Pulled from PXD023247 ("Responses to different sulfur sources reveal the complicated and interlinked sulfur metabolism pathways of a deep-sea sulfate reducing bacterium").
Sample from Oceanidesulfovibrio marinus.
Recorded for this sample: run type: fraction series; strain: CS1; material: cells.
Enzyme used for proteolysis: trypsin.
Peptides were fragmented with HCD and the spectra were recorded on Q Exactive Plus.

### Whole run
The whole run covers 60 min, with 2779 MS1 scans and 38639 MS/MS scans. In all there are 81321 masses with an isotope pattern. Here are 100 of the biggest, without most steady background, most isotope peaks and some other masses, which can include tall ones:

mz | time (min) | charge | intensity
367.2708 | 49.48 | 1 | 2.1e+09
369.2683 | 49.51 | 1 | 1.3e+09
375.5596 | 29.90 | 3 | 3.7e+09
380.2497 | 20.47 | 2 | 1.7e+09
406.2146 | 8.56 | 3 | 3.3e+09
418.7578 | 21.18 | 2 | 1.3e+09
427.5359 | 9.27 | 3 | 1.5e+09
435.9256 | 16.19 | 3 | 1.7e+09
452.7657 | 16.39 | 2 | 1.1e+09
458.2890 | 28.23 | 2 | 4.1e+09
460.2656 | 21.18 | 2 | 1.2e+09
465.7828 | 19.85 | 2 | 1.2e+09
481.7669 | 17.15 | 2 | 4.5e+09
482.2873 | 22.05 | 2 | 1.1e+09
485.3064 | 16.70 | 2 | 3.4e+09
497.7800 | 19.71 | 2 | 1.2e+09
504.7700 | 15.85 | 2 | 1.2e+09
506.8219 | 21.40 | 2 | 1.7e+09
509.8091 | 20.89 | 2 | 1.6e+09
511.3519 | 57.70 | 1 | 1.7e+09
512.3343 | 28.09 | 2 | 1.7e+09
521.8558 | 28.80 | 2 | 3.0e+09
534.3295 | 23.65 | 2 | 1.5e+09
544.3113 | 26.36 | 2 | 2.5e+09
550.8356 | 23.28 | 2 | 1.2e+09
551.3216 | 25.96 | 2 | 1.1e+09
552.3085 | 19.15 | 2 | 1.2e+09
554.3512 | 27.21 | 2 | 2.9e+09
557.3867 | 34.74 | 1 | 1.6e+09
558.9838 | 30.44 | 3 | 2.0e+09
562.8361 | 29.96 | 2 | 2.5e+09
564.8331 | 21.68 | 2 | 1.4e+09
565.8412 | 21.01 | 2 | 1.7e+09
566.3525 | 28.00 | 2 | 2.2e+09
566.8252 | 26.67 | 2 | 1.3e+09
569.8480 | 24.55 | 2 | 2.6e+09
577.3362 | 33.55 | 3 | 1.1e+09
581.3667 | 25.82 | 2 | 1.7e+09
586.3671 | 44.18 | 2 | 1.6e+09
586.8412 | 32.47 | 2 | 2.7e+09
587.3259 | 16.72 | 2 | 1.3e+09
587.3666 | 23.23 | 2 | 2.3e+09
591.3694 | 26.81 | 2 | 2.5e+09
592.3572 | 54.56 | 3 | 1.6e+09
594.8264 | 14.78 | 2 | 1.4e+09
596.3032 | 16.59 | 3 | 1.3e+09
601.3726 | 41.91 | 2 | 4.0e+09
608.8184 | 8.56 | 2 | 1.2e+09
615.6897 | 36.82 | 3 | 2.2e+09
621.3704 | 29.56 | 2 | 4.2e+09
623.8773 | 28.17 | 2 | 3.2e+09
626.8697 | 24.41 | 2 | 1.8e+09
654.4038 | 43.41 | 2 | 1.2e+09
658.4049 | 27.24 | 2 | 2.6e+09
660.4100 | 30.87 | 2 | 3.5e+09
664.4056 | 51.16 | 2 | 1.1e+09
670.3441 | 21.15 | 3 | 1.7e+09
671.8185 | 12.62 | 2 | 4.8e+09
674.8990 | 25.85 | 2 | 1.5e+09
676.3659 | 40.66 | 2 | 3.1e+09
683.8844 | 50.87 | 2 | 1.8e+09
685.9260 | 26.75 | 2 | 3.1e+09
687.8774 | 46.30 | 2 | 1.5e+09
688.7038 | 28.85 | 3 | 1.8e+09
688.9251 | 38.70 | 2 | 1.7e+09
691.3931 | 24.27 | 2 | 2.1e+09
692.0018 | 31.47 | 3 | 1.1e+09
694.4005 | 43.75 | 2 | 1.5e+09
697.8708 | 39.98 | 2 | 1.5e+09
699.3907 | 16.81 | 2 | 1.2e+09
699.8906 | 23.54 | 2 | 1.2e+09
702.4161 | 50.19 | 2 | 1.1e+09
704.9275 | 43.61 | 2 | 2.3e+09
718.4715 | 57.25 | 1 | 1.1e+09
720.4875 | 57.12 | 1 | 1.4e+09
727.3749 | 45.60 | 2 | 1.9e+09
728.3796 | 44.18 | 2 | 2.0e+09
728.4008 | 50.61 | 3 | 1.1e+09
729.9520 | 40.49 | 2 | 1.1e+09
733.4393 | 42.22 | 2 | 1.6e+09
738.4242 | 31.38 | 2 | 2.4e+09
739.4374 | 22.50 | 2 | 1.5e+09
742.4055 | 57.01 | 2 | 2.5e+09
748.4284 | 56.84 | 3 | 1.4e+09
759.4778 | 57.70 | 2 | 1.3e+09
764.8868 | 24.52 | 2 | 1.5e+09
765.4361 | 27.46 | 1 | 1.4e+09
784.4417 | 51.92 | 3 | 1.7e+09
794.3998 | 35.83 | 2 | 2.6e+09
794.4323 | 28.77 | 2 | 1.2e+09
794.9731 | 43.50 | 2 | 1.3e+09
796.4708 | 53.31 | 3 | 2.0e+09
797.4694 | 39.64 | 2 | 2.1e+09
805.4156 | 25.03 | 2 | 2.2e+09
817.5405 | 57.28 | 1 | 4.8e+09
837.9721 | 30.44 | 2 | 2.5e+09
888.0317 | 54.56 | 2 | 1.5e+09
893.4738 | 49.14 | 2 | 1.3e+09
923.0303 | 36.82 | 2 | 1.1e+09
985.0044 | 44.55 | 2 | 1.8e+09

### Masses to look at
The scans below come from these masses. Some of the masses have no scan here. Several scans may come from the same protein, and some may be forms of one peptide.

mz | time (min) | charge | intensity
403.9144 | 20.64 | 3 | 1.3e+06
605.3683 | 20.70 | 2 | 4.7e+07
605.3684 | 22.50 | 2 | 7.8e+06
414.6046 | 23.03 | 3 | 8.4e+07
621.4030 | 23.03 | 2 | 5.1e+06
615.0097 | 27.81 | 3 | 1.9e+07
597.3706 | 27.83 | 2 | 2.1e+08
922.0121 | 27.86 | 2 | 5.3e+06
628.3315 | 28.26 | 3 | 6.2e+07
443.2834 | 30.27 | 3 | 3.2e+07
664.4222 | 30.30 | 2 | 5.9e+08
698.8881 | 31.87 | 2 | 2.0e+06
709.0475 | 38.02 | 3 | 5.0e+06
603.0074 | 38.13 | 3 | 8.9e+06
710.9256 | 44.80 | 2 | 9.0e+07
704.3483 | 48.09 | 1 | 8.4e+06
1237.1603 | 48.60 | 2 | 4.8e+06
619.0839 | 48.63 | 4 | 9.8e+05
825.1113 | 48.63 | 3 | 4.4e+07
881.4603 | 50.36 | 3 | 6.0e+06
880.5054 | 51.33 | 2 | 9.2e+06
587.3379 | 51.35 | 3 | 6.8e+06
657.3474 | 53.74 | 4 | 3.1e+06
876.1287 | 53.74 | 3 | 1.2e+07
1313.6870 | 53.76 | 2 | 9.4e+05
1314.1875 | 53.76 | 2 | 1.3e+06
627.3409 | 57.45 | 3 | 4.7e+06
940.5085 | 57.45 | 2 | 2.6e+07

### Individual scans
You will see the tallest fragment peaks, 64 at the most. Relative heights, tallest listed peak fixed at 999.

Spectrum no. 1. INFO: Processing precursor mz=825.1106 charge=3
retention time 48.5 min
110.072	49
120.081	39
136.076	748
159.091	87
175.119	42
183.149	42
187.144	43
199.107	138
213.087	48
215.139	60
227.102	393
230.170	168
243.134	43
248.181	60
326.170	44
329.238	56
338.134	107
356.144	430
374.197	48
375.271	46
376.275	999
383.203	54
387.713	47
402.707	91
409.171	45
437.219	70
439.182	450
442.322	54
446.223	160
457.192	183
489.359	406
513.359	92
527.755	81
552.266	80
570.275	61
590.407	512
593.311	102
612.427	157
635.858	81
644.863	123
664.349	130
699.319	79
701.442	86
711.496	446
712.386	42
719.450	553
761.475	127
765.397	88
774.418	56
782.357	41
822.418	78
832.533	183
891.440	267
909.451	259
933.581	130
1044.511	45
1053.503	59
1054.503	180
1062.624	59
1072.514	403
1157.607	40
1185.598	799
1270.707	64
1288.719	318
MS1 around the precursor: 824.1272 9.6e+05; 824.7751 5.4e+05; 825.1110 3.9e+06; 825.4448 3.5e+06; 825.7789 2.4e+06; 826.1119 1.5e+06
Best hit: [+229.1629]-AYEATGSYLPEETLETLK[+229.1629], secure, 99%
Assigned peaks: 136.076: immonium Y; 187.144: internal-TL-28; 199.107: internal-PE-28; 215.139: internal-TL; 227.102: internal-PE; 230.170: intact tag; 243.134: internal-LE; 338.134: internal-PEE-18; 356.144: internal-PEE; 376.275: y1; 409.171: internal-TGSY; 457.192: internal-PEET; 489.359: y2; 570.275: internal-PEETL; 590.407: y3; 593.311: b3; 635.858: y9-18^2; 644.863: y9^2; 664.349: b4; 699.319: internal-PEETLE; 701.442: y4-18; 719.450: y4; 765.397: b5; 774.418: y11-17^2; 822.418: b6; 832.533: y5; 891.440: b7-18; 909.451: b7; 933.581: y6; 1054.503: b8-18; 1062.624: y7; 1072.514: b8; 1157.607: a9; 1185.598: b9; 1270.707: y9-18; 1288.719: y9

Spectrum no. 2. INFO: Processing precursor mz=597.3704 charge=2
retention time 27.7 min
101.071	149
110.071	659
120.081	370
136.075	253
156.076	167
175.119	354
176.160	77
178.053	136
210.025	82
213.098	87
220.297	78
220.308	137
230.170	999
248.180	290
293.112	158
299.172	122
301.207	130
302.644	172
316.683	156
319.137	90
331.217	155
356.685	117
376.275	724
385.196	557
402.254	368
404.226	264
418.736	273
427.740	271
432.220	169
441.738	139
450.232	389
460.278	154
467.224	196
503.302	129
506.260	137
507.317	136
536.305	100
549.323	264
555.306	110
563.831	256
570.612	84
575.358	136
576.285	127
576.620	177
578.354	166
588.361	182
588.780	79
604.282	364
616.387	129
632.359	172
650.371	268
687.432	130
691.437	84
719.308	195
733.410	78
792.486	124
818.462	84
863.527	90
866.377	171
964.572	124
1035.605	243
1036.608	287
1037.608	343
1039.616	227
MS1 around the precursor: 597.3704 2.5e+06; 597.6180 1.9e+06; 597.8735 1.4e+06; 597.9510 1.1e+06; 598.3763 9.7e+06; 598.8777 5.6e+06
Best hit: [+229.1629]-TATLAMK[+229.1629], secure, 99%
Assigned peaks: 230.170: intact tag; 331.217: b1; 376.275: y1; 402.254: b2; 503.302: b3; 507.317: y2; 578.354: y3; 588.361: prec-18^2; 616.387: b4; 687.432: b5; 691.437: y4; 792.486: y5; 818.462: b6; 863.527: y6
Likely co-fragmented peptide: [+229.1629]-ATFTM[+15.9949]QFDHYER, charge 3, m/z 597.62; its peaks: 175.119: y1; 467.224: y3; 549.323: b3; 604.282: y4; 650.371: b4; 719.308: y5; 866.377: y6

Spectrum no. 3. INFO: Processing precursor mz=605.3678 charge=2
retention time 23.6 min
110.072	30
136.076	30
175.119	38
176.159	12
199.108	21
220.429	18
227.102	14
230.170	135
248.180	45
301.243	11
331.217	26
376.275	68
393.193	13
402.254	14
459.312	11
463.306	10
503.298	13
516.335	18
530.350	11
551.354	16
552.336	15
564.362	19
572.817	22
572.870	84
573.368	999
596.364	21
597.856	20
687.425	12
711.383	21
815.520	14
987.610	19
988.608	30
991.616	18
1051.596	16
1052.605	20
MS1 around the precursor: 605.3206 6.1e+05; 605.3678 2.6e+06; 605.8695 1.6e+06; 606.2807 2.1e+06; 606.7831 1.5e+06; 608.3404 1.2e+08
Against scan 2, this peptide measures about 15.99 Da heavier. Shared peaks include scan 2's b1, b2, b3, b5 and y1.
Best hit: [+229.1629]-TATLAM[+15.9949]K[+229.1629], probable, 90%
Assigned peaks: 230.170: intact tag; 331.217: b1; 376.275: y1; 402.254: b2; 459.312: y2-64; 503.298: b3; 530.350: y3-64; 573.368: prec-64^2; 596.364: prec-18^2; 687.425: b5; 815.520: y6-64

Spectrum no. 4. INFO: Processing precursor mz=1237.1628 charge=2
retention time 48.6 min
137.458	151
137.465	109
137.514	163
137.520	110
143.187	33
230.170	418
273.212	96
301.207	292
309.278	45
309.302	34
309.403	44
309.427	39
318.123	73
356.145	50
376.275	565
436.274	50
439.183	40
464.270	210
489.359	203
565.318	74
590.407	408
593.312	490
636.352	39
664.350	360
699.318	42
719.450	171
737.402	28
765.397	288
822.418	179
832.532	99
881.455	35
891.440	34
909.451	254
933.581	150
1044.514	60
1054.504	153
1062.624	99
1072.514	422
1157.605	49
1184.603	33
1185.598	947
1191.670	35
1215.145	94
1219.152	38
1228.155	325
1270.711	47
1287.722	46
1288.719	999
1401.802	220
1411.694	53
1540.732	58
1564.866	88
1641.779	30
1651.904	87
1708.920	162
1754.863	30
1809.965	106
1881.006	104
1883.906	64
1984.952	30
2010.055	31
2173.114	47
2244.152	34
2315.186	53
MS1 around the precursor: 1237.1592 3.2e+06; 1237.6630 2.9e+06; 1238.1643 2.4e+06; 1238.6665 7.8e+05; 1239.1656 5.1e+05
Same neutral mass as scan 1, in a different charge state and at about the same time. The peaks in common include scan 1's y1, y2, y3, y4, y5, y6, y7 and y9.
Best hit: [+229.1629]-AYEATGSYLPEETLETLK[+229.1629], secure, 99%
Assigned peaks: 230.170: intact tag; 273.212: a1; 301.207: b1; 356.145: internal-PEE; 376.275: y1; 436.274: a2; 464.270: b2; 489.359: y2; 565.318: a3; 590.407: y3; 593.312: b3; 636.352: y9-17^2; 664.350: b4; 699.318: internal-PEETLE; 719.450: y4; 737.402: a5; 765.397: b5; 822.418: b6; 832.532: y5; 881.455: a7; 891.440: b7-18; 909.451: b7; 933.581: y6; 1044.514: a8; 1054.504: b8-18; 1062.624: y7; 1072.514: b8; 1157.605: a9; 1185.598: b9; 1191.670: y8; 1228.155: prec-18^2; 1270.711: y9-18; 1288.719: y9; 1401.802: y10; 1411.694: b11; 1540.732: b12; 1564.866: y11; 1641.779: b13; 1651.904: y12; 1708.920: y13; 1754.863: b14; 1809.965: y14; 1881.006: y15; 1883.906: b15; 1984.952: b16; 2010.055: y16; 2173.114: y17

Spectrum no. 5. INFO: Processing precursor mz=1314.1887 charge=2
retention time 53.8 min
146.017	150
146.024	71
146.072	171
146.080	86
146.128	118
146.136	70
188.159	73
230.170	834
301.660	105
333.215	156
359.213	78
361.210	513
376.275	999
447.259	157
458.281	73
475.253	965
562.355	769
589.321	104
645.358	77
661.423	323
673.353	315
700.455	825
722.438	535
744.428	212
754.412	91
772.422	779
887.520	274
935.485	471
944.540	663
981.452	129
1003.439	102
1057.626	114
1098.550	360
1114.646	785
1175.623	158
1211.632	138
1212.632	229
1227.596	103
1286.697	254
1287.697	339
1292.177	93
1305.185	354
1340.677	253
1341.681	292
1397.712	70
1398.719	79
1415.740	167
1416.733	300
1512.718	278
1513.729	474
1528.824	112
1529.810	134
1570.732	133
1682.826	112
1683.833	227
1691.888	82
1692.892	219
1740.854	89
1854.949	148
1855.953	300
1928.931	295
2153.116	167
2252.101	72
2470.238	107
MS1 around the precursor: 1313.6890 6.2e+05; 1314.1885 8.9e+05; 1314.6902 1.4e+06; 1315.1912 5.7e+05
Best hit: [+229.1629]-MNPTVYYIEGDGIGPEVWK[+229.1629] picked at isotope +1, secure, 99%
Assigned peaks: 230.170: intact tag; 333.215: a1; 361.210: b1; 376.275: y1; 447.259: a2; 475.253: b2; 562.355: y2; 645.358: a4; 661.423: y3; 673.353: b4; 744.428: a5; 754.412: b5-18; 772.422: b5; 887.520: y5; 935.485: b6; 944.540: y6; 1057.626: y7; 1098.550: b7; 1114.646: y8; 1211.632: b8; 1212.632: b8+i; 1286.697: y10; 1287.697: y10+i; 1340.677: b9; 1341.681: b9+i; 1398.719: y11-17; 1415.740: y11; 1416.733: y11+i; 1512.718: b11; 1513.729: b11+i; 1528.824: y12; 1682.826: b13; 1683.833: b13+i; 1691.888: y13; 1692.892: y13+i; 1854.949: y14; 1855.953: y14+i

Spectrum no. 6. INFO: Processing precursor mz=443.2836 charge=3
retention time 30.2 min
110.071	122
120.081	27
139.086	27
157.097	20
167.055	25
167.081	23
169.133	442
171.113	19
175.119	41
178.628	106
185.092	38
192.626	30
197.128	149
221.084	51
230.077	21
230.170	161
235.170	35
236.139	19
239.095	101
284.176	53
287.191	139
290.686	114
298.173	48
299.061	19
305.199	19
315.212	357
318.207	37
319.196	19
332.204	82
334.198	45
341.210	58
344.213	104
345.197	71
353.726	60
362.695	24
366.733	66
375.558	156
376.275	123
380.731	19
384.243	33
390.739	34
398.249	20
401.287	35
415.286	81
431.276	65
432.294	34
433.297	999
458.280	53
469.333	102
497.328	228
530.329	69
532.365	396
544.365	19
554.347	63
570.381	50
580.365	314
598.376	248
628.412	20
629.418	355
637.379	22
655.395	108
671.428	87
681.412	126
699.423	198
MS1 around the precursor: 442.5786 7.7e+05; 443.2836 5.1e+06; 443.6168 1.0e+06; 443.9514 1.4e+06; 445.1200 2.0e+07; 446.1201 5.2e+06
Best hit: [+229.1629]-GPLTTPVGK[+229.1629], secure, 99%
Assigned peaks: 157.097: internal-VG; 169.133: internal-PV-28; 197.128: internal-PV; 230.170: intact tag; 287.191: b1; 298.173: internal-TPV; 315.212: y4^2; 376.275: y1; 384.243: b2; 415.286: y2-18; 433.297: y2; 469.333: a3; 497.328: b3; 532.365: y3; 570.381: a4; 580.365: b4-18; 598.376: b4; 629.418: y4; 671.428: a5; 681.412: b5-18; 699.423: b5

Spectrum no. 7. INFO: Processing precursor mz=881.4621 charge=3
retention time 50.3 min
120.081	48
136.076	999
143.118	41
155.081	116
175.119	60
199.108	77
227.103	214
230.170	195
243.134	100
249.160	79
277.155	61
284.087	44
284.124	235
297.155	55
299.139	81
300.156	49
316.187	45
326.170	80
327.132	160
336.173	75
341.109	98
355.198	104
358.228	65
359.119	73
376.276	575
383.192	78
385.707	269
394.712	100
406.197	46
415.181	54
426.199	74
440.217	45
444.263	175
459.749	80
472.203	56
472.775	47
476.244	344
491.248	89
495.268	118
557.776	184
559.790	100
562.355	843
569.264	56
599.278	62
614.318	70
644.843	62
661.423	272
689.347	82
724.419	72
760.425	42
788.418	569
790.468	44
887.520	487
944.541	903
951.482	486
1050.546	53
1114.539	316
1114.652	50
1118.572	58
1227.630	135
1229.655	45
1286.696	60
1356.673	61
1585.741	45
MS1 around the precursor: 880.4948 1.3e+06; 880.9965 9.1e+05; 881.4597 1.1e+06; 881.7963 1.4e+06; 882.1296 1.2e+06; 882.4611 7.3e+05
Best hit: [+229.1629]-M[+15.9949]NPTVYYIEGDGIGPEVWK[+229.1629], secure, 99%
Assigned peaks: 136.076: immonium Y; 155.081: internal-GP; 199.108: internal-PT; 227.103: internal-PE; 230.170: intact tag; 243.134: internal-IE; 249.160: internal-YI-28; 277.155: internal-YI; 284.124: internal-GPE; 299.139: internal-YY-28; 300.156: internal-IEG; 326.170: internal-PEV; 327.132: internal-YY; 359.119: internal-EGDG; 376.276: y1; 383.192: internal-GPEV; 406.197: internal-YIE; 415.181: internal-IEGD; 440.217: internal-YYI; 444.263: y5^2; 472.775: y6^2; 491.248: b2; 562.355: y2; 569.264: internal-YYIE; 661.423: y3; 689.347: b4; 724.419: b5-64; 760.425: a5; 788.418: b5; 790.468: y4; 887.520: y5; 944.541: y6; 951.482: b6; 1050.546: b7-64; 1114.539: b7; 1114.652: y8; 1227.630: b8; 1286.696: y10; 1356.673: b9; 1585.741: b12

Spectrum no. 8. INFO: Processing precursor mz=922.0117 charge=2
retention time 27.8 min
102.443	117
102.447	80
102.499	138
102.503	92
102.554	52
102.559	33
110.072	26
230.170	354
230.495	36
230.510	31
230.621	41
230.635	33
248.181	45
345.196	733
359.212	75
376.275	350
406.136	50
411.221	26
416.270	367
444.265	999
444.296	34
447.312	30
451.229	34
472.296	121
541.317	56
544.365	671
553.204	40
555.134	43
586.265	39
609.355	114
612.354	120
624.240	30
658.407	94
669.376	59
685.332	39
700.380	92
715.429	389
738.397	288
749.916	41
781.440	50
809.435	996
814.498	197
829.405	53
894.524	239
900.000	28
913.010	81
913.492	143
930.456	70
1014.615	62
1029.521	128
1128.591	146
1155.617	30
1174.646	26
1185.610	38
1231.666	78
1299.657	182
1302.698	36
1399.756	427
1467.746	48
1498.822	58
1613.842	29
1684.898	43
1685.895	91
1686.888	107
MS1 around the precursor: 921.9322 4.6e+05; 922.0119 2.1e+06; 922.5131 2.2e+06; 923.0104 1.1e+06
Best hit: [+229.1629]-DVPAGC[+57.0215]TVVGNPAK[+229.1629], secure, 99%
Assigned peaks: 230.170: intact tag; 345.196: b1; 376.275: y1; 416.270: a2; 444.265: b2; 447.312: y2; 541.317: b3; 544.365: y3; 586.265: internal-PAGC[+57.0215]TV; 612.354: b4; 658.407: y4; 669.376: b5; 700.380: y12^2; 715.429: y5; 749.916: y13^2; 814.498: y6; 829.405: b6; 913.010: prec-18^2; 913.492: prec-17^2; 930.456: b7; 1014.615: y8; 1029.521: b8; 1128.591: b9; 1174.646: y9; 1185.610: b10; 1231.666: y10; 1299.657: b11; 1302.698: y11; 1399.756: y12; 1467.746: b13; 1498.822: y13

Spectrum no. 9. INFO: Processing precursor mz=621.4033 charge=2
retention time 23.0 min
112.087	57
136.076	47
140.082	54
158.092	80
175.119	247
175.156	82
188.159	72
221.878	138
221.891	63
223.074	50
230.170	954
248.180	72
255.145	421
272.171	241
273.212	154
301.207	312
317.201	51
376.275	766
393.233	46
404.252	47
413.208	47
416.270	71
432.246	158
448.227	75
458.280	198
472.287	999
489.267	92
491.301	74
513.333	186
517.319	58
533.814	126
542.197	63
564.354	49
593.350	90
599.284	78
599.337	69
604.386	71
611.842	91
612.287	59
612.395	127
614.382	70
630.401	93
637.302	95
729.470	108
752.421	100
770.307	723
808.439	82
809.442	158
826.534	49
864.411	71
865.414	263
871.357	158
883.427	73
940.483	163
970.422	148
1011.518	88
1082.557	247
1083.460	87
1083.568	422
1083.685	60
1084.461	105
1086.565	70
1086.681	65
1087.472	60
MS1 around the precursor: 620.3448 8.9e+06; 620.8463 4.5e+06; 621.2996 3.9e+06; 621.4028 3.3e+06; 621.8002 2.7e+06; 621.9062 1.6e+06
Best hit: [+229.1629]-SVTLVHK[+229.1629], probable, 90%
Assigned peaks: 230.170: intact tag; 317.201: b1; 376.275: y1; 416.270: b2; 513.333: y2; 517.319: b3; 630.401: b4; 729.470: b5; 826.534: y5

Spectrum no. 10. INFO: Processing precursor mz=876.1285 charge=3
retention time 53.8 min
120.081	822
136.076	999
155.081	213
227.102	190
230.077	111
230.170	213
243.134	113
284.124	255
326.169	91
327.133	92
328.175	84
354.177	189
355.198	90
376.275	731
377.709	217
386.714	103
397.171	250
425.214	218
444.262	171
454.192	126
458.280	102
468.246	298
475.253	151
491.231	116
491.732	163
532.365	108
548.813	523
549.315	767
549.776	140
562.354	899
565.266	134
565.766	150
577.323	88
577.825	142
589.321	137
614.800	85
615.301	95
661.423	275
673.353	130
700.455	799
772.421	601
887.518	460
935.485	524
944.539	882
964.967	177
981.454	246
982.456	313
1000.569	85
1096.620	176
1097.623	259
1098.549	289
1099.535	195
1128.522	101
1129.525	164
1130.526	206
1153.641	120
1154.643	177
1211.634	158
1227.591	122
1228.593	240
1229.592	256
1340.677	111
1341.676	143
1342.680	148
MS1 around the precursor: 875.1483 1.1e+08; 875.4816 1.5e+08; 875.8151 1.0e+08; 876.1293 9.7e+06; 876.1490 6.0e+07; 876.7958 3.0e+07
Compared with scan 7, the neutral mass is about 16.00 Da lighter. The peaks in common include that scan's y1, y2, y3, y5, y5^2 and y6. Shifted by that mass: that scan's b2 to 475.253, b4 to 673.353, b5 to 772.421, b6 to 935.485, b7 to 1098.549.
Best hit: [+229.1629]-MNPTVYYIEGDGIGPEVWK[+229.1629], secure, 99%
Assigned peaks: 136.076: immonium Y; 155.081: internal-GP; 227.102: internal-PE; 230.077: internal-GDG; 230.170: intact tag; 243.134: internal-IE; 284.124: internal-GPE; 326.169: internal-PEV; 327.133: internal-YY; 376.275: y1; 444.262: y5^2; 475.253: b2; 549.315: y8-17^2; 562.354: y2; 661.423: y3; 673.353: b4; 772.421: b5; 887.518: y5; 935.485: b6; 944.539: y6; 1097.623: y8-17; 1098.549: b7; 1211.634: b8; 1340.677: b9; 1341.676: b9+i; 1342.680: b9+2i
Likely co-fragmented peptide: [+229.1629]-EVM[+15.9949]YNDFVIIGPPSDPAGVK[+229.1629], charge 3, m/z 874.81; its peaks: 458.280: b2; 532.365: y3; 700.455: y5; 1096.620: y9; 1153.641: y10

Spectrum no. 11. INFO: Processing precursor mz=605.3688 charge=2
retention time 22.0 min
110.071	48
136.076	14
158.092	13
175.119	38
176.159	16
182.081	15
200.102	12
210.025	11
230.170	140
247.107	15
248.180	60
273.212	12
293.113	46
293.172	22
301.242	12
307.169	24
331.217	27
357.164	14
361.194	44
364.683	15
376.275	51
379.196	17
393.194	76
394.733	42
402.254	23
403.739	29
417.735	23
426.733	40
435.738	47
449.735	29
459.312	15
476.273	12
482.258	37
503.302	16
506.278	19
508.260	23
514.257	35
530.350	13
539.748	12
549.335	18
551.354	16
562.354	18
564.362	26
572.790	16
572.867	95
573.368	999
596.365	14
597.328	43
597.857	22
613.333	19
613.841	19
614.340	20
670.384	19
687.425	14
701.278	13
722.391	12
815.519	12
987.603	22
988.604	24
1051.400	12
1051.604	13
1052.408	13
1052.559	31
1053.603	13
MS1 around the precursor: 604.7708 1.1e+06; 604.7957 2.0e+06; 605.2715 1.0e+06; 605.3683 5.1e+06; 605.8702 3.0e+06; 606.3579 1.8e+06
The same precursor as scan 3, but 2 min earlier. Shared peaks include that scan's b1, b2, b3, b5 and y1.
Best hit: [+229.1629]-TATLAM[+15.9949]K[+229.1629], probable, 90%
Assigned peaks: 230.170: intact tag; 331.217: b1; 376.275: y1; 402.254: b2; 459.312: y2-64; 503.302: b3; 506.278: y2-17; 530.350: y3-64; 573.368: prec-64^2; 596.365: prec-18^2; 687.425: b5; 815.519: y6-64

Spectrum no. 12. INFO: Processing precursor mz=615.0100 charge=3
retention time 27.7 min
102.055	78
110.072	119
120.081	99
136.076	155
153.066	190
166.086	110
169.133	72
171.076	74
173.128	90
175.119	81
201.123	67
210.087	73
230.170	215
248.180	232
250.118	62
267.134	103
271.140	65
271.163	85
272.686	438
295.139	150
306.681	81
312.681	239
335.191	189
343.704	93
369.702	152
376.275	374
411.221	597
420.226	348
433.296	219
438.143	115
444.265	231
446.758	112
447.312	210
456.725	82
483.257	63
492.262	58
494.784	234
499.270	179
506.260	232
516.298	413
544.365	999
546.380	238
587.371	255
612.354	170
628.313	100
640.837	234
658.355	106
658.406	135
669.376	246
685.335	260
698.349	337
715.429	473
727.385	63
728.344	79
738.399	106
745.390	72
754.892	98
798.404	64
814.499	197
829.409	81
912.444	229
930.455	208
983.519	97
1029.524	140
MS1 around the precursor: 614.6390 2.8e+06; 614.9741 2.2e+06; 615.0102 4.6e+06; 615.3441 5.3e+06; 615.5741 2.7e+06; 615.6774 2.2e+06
The same neutral mass as scan 8, at another charge and at about the same time. Recurring here: that scan's b7, b8, y1, y2, y3, y4, y5 and y6.
Best hit: [+229.1629]-DVPAGC[+57.0215]TVVGNPAK[+229.1629], secure, 99%
Assigned peaks: 230.170: intact tag; 271.140: internal-VGN; 272.686: y3^2; 376.275: y1; 444.265: b2; 447.312: y2; 544.365: y3; 612.354: b4; 658.406: y4; 669.376: b5; 715.429: y5; 814.499: y6; 829.409: b6; 912.444: b7-18; 930.455: b7; 1029.524: b8

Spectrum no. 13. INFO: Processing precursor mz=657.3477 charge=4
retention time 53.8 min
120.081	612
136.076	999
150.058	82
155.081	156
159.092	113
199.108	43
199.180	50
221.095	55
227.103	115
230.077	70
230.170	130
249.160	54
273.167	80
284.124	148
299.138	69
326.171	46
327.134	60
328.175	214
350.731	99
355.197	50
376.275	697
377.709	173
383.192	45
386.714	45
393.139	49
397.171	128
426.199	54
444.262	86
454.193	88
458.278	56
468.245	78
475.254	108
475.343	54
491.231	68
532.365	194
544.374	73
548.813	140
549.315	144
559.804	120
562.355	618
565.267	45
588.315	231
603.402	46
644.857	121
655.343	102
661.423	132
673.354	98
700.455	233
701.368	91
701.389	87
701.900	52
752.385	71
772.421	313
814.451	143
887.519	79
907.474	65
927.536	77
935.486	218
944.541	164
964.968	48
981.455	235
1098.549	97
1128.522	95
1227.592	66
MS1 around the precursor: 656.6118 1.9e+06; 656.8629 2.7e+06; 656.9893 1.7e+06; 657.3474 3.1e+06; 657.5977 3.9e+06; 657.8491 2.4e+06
Same neutral mass as scan 10, at another charge and at about the same time. Recurring here: scan 10's b6, b7, y1, y2, y3, y5, y5^2 and y6.
Best hit: [+229.1629]-MNPTVYYIEGDGIGPEVWK[+229.1629], secure, 99%
Assigned peaks: 136.076: immonium Y; 155.081: internal-GP; 159.092: immonium W; 199.108: internal-PT; 227.103: internal-PE; 230.077: internal-GDG; 230.170: intact tag; 273.167: y2-17^2; 284.124: internal-GPE; 299.138: internal-YY-28; 326.171: internal-PEV; 327.134: internal-YY; 376.275: y1; 383.192: internal-GPEV; 426.199: internal-VYY; 444.262: y5^2; 475.254: b2; 549.315: y8-17^2; 562.355: y2; 655.343: b4-18; 661.423: y3; 673.354: b4; 772.421: b5; 887.519: y5; 935.486: b6; 944.541: y6; 1098.549: b7

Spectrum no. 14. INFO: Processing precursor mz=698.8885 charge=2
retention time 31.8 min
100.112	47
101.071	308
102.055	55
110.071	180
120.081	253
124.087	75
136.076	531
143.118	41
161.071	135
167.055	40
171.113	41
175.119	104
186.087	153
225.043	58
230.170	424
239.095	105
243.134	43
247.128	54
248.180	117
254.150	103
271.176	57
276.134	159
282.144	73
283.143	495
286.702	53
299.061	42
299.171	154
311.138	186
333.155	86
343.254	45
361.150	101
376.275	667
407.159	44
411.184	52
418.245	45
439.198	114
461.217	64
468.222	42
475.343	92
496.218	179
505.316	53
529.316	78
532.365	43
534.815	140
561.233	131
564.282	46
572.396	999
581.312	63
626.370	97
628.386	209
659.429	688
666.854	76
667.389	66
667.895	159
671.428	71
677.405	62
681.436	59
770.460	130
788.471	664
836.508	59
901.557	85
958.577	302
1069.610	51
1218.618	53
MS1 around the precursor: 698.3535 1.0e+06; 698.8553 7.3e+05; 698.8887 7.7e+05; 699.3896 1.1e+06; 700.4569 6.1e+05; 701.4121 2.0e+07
Best hit: YFQGIESPVK[+229.1629], secure, 99%
Assigned peaks: 101.071: immonium Q; 102.055: immonium E; 120.081: immonium F; 136.076: immonium Y; 143.118: internal-GI-28; 171.113: internal-GI; 186.087: internal-QG; 230.170: intact tag; 243.134: internal-IE; 276.134: internal-FQ; 283.143: a2; 299.171: internal-QGI; 311.138: b2; 333.155: internal-FQG; 376.275: y1; 439.198: b3; 468.222: a4; 475.343: y2; 496.218: b4; 534.815: y8-18^2; 572.396: y3; 659.429: y4; 770.460: y5-18; 788.471: y5; 901.557: y6; 958.577: y7; 1069.610: y8-17

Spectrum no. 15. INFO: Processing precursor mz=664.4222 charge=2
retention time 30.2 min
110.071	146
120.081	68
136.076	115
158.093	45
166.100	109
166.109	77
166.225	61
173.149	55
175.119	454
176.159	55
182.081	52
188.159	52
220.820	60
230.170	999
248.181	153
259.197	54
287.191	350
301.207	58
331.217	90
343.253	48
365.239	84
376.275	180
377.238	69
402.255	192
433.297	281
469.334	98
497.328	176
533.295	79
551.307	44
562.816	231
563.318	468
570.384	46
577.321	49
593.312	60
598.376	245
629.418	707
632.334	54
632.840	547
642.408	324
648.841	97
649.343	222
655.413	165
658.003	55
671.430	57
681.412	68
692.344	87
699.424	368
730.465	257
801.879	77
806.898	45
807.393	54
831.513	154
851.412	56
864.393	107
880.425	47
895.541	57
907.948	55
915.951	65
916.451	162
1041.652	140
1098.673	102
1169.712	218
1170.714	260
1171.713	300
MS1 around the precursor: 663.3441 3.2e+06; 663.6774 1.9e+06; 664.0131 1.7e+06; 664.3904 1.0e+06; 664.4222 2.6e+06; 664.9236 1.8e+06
Same neutral mass as scan 6, at another charge and at about the same time. Recurring here: scan 6's b1, b3, b4, b5, y1, y2 and y4.
Best hit: [+229.1629]-GPLTTPVGK[+229.1629], secure, 99%
Assigned peaks: 230.170: intact tag; 259.197: a1; 287.191: b1; 376.275: y1; 433.297: y2; 469.334: a3; 497.328: b3; 570.384: a4; 598.376: b4; 629.418: y4; 655.413: prec-18^2; 671.430: a5; 681.412: b5-18; 699.424: b5; 730.465: y5; 831.513: y6; 895.541: b7; 1041.652: y8

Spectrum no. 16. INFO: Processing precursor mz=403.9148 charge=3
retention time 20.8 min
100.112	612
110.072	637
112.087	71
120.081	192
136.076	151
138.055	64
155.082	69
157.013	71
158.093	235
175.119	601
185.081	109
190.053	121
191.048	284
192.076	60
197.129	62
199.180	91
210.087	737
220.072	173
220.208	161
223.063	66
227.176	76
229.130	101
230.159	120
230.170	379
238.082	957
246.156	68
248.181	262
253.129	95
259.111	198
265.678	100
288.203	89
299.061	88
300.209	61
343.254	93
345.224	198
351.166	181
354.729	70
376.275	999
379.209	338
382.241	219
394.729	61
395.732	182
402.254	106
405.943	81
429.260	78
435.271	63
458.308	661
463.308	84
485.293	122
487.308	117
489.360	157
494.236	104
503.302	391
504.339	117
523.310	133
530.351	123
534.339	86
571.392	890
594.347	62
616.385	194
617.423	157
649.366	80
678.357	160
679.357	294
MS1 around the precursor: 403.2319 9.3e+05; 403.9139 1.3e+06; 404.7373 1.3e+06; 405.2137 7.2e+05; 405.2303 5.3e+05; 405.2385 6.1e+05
The same neutral mass as scan 11, at another charge. Shared peaks include that scan's b2, b3 and y1.
Best hit: [+229.1629]-TATLAM[+15.9949]K[+229.1629], secure, 98%
Assigned peaks: 230.170: intact tag; 376.275: y1; 402.254: b2; 485.293: b3-18; 503.302: b3; 523.310: y2; 530.351: y3-64; 594.347: y3; 616.385: b4

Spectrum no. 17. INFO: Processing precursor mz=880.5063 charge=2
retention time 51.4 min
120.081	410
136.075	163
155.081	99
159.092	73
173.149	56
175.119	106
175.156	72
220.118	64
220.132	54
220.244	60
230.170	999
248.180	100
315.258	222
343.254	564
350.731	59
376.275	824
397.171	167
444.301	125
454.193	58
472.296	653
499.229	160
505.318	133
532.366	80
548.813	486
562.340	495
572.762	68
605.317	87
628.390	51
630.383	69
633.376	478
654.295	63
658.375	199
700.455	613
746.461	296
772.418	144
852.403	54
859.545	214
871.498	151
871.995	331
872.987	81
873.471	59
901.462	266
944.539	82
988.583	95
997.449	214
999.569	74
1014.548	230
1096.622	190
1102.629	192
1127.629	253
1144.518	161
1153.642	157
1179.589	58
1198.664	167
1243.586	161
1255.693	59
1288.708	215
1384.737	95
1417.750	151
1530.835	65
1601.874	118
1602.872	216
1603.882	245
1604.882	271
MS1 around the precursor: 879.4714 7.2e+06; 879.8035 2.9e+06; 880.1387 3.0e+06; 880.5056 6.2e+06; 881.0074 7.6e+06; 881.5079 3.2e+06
Best hit: [+229.1629]-LEWNELLAGEK[+229.1629], secure, 99%
Assigned peaks: 159.092: immonium W; 230.170: intact tag; 315.258: a1; 343.254: b1; 376.275: y1; 444.301: a2; 472.296: b2; 505.318: y2; 562.340: y3; 630.383: a3; 633.376: y4; 658.375: b3; 746.461: y5; 772.418: b4; 859.545: y6; 871.498: prec-18^2; 871.995: prec-17^2; 873.471: a5; 901.462: b5; 988.583: y7; 1014.548: b6; 1102.629: y8; 1127.629: b7; 1198.664: b8; 1255.693: b9; 1288.708: y9; 1384.737: b10; 1417.750: y10

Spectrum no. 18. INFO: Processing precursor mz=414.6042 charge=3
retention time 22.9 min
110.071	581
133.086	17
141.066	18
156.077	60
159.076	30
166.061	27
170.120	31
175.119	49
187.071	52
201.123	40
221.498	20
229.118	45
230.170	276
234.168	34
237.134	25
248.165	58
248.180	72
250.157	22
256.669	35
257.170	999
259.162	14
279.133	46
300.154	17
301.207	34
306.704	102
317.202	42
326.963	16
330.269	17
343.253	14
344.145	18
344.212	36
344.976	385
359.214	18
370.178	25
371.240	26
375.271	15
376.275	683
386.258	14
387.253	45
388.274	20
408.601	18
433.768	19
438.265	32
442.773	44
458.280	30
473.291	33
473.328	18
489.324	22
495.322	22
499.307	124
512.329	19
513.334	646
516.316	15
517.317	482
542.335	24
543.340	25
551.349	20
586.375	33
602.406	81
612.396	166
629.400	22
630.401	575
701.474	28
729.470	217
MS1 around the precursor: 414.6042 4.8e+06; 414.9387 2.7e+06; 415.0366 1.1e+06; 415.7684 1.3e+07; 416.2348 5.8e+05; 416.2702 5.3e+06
The same neutral mass as scan 9, in a different charge state and at about the same time. Recurring here: scan 9's b1, b3, b4, b5, y1 and y2.
Best hit: [+229.1629]-SVTLVHK[+229.1629], probable, 95%
Assigned peaks: 110.071: immonium H; 201.123: internal-VT; 230.170: intact tag; 237.134: internal-VH; 257.170: y2^2; 306.704: y3^2; 317.202: b1; 376.275: y1; 388.274: a2; 408.601: prec-18^3; 433.768: b6^2; 489.324: a3; 495.322: y2-18; 499.307: b3-18; 513.334: y2; 517.317: b3; 602.406: a4; 612.396: y3; 630.401: b4; 701.474: a5; 729.470: b5

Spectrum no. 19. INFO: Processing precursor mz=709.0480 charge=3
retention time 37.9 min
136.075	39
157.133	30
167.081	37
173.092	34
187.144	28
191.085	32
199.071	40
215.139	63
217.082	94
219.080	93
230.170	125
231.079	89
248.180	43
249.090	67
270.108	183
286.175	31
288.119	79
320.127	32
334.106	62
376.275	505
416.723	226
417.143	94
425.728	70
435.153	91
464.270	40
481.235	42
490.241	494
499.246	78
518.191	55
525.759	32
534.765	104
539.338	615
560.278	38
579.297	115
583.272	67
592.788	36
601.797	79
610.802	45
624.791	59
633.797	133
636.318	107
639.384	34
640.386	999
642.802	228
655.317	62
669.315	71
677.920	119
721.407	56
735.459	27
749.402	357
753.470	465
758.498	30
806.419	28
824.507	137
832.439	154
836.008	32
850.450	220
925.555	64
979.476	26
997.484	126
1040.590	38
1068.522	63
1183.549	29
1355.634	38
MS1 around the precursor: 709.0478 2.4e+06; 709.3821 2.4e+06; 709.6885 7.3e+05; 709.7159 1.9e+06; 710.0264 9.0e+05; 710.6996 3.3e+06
Best hit: not identified

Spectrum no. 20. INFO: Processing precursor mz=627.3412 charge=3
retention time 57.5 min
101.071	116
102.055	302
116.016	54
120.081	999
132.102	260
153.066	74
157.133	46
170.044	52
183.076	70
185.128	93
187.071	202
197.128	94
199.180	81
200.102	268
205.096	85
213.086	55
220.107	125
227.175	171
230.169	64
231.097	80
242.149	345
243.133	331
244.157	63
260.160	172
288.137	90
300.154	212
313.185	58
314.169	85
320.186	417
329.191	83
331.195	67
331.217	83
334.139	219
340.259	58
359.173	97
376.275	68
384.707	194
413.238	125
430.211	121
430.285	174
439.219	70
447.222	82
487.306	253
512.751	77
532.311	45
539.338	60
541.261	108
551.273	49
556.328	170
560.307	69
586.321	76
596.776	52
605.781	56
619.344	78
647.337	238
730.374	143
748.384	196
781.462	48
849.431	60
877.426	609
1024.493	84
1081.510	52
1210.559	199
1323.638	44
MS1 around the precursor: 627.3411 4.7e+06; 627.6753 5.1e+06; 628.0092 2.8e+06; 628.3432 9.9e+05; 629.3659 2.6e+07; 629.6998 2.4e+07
Best hit: [+229.1629]-TVGC[+57.0215]TEFGELLLAQL, secure, 99%
Assigned peaks: 101.071: immonium Q; 102.055: immonium E; 120.081: immonium F; 132.102: y1; 157.133: internal-LA-28; 185.128: internal-LA; 187.071: internal-GE; 199.180: internal-LL-28; 200.102: internal-AQ; 205.096: internal-FG; 213.086: internal-TE-18; 227.175: internal-LL; 230.169: intact tag; 231.097: internal-TE; 242.149: y2-18; 243.133: y2-17; 260.160: y2; 300.154: internal-GEL; 313.185: y3-18; 314.169: y3-17; 331.195: y3; 331.217: b1; 334.139: internal-EFG; 340.259: internal-LLL; 413.238: internal-GELL; 430.285: b2; 447.222: internal-FGEL; 487.306: b3; 619.344: a4; 647.337: b4; 730.374: b5-18; 748.384: b5; 849.431: a6; 877.426: b6; 1024.493: b7; 1081.510: b8; 1210.559: b9; 1323.638: b10

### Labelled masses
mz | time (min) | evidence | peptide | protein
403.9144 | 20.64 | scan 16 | [+229.1629]-TATLAM[+15.9949]K[+229.1629] | isocitrate dehydrogenase (NADP(+)) (A0ABX6NFC1)
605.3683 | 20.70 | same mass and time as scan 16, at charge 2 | [+229.1629]-TATLAM[+15.9949]K[+229.1629] | isocitrate dehydrogenase (NADP(+)) (A0ABX6NFC1)
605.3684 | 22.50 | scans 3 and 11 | [+229.1629]-TATLAM[+15.9949]K[+229.1629] | isocitrate dehydrogenase (NADP(+)) (A0ABX6NFC1)
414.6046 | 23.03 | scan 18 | [+229.1629]-SVTLVHK[+229.1629] | isocitrate dehydrogenase (NADP(+)) (A0ABX6NFC1)
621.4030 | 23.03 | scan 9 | [+229.1629]-SVTLVHK[+229.1629] | isocitrate dehydrogenase (NADP(+)) (A0ABX6NFC1)
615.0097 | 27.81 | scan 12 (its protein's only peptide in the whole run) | [+229.1629]-DVPAGC[+57.0215]TVVGNPAK[+229.1629] | N-acetyltransferase (A0ABX6ND67) (rests on one peptide)
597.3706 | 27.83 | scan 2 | [+229.1629]-TATLAMK[+229.1629] | isocitrate dehydrogenase (NADP(+)) (A0ABX6NFC1)
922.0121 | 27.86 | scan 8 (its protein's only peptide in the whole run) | [+229.1629]-DVPAGC[+57.0215]TVVGNPAK[+229.1629] | N-acetyltransferase (A0ABX6ND67) (rests on one peptide)
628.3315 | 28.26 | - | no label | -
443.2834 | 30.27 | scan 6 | [+229.1629]-GPLTTPVGK[+229.1629] | isocitrate dehydrogenase (NADP(+)) (A0ABX6NFC1)
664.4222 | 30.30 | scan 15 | [+229.1629]-GPLTTPVGK[+229.1629] | isocitrate dehydrogenase (NADP(+)) (A0ABX6NFC1)
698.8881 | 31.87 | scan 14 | YFQGIESPVK[+229.1629] | isocitrate dehydrogenase (NADP(+)) (A0ABX6NFC1)
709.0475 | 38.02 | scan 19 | no label | -
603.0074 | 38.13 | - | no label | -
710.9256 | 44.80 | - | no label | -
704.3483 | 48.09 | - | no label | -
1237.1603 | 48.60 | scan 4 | [+229.1629]-AYEATGSYLPEETLETLK[+229.1629] | isocitrate dehydrogenase (NADP(+)) (A0ABX6NFC1)
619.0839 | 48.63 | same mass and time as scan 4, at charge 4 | [+229.1629]-AYEATGSYLPEETLETLK[+229.1629] | isocitrate dehydrogenase (NADP(+)) (A0ABX6NFC1)
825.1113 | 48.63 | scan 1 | [+229.1629]-AYEATGSYLPEETLETLK[+229.1629] | isocitrate dehydrogenase (NADP(+)) (A0ABX6NFC1)
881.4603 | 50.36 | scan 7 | [+229.1629]-M[+15.9949]NPTVYYIEGDGIGPEVWK[+229.1629] | isocitrate dehydrogenase (NADP(+)) (A0ABX6NFC1)
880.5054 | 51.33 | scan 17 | [+229.1629]-LEWNELLAGEK[+229.1629] | isocitrate dehydrogenase (NADP(+)) (A0ABX6NFC1)
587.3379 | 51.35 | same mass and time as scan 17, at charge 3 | [+229.1629]-LEWNELLAGEK[+229.1629] | isocitrate dehydrogenase (NADP(+)) (A0ABX6NFC1)
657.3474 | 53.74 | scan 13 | [+229.1629]-MNPTVYYIEGDGIGPEVWK[+229.1629] | isocitrate dehydrogenase (NADP(+)) (A0ABX6NFC1)
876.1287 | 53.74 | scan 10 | [+229.1629]-MNPTVYYIEGDGIGPEVWK[+229.1629] | isocitrate dehydrogenase (NADP(+)) (A0ABX6NFC1)
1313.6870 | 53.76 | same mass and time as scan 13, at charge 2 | [+229.1629]-MNPTVYYIEGDGIGPEVWK[+229.1629] | isocitrate dehydrogenase (NADP(+)) (A0ABX6NFC1)
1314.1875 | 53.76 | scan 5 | [+229.1629]-MNPTVYYIEGDGIGPEVWK[+229.1629] picked at isotope +1 | isocitrate dehydrogenase (NADP(+)) (A0ABX6NFC1)
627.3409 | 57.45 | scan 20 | [+229.1629]-TVGC[+57.0215]TEFGELLLAQL | isocitrate dehydrogenase (NADP(+)) (A0ABX6NFC1)
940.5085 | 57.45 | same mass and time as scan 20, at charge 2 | [+229.1629]-TVGC[+57.0215]TEFGELLLAQL | isocitrate dehydrogenase (NADP(+)) (A0ABX6NFC1)

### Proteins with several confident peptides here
- Scans 1, 2, 3, 4, 5, 6, 7, 9, 10, 11, 13, 14, 15, 16, 17, 18 and 20: 8 peptides of isocitrate dehydrogenase (NADP(+)) (E8L03_10170, A0ABX6NFC1). These scans cover residues 1-19, 39-83, 107-116, 195-201 and 368-382 of its 382 residues.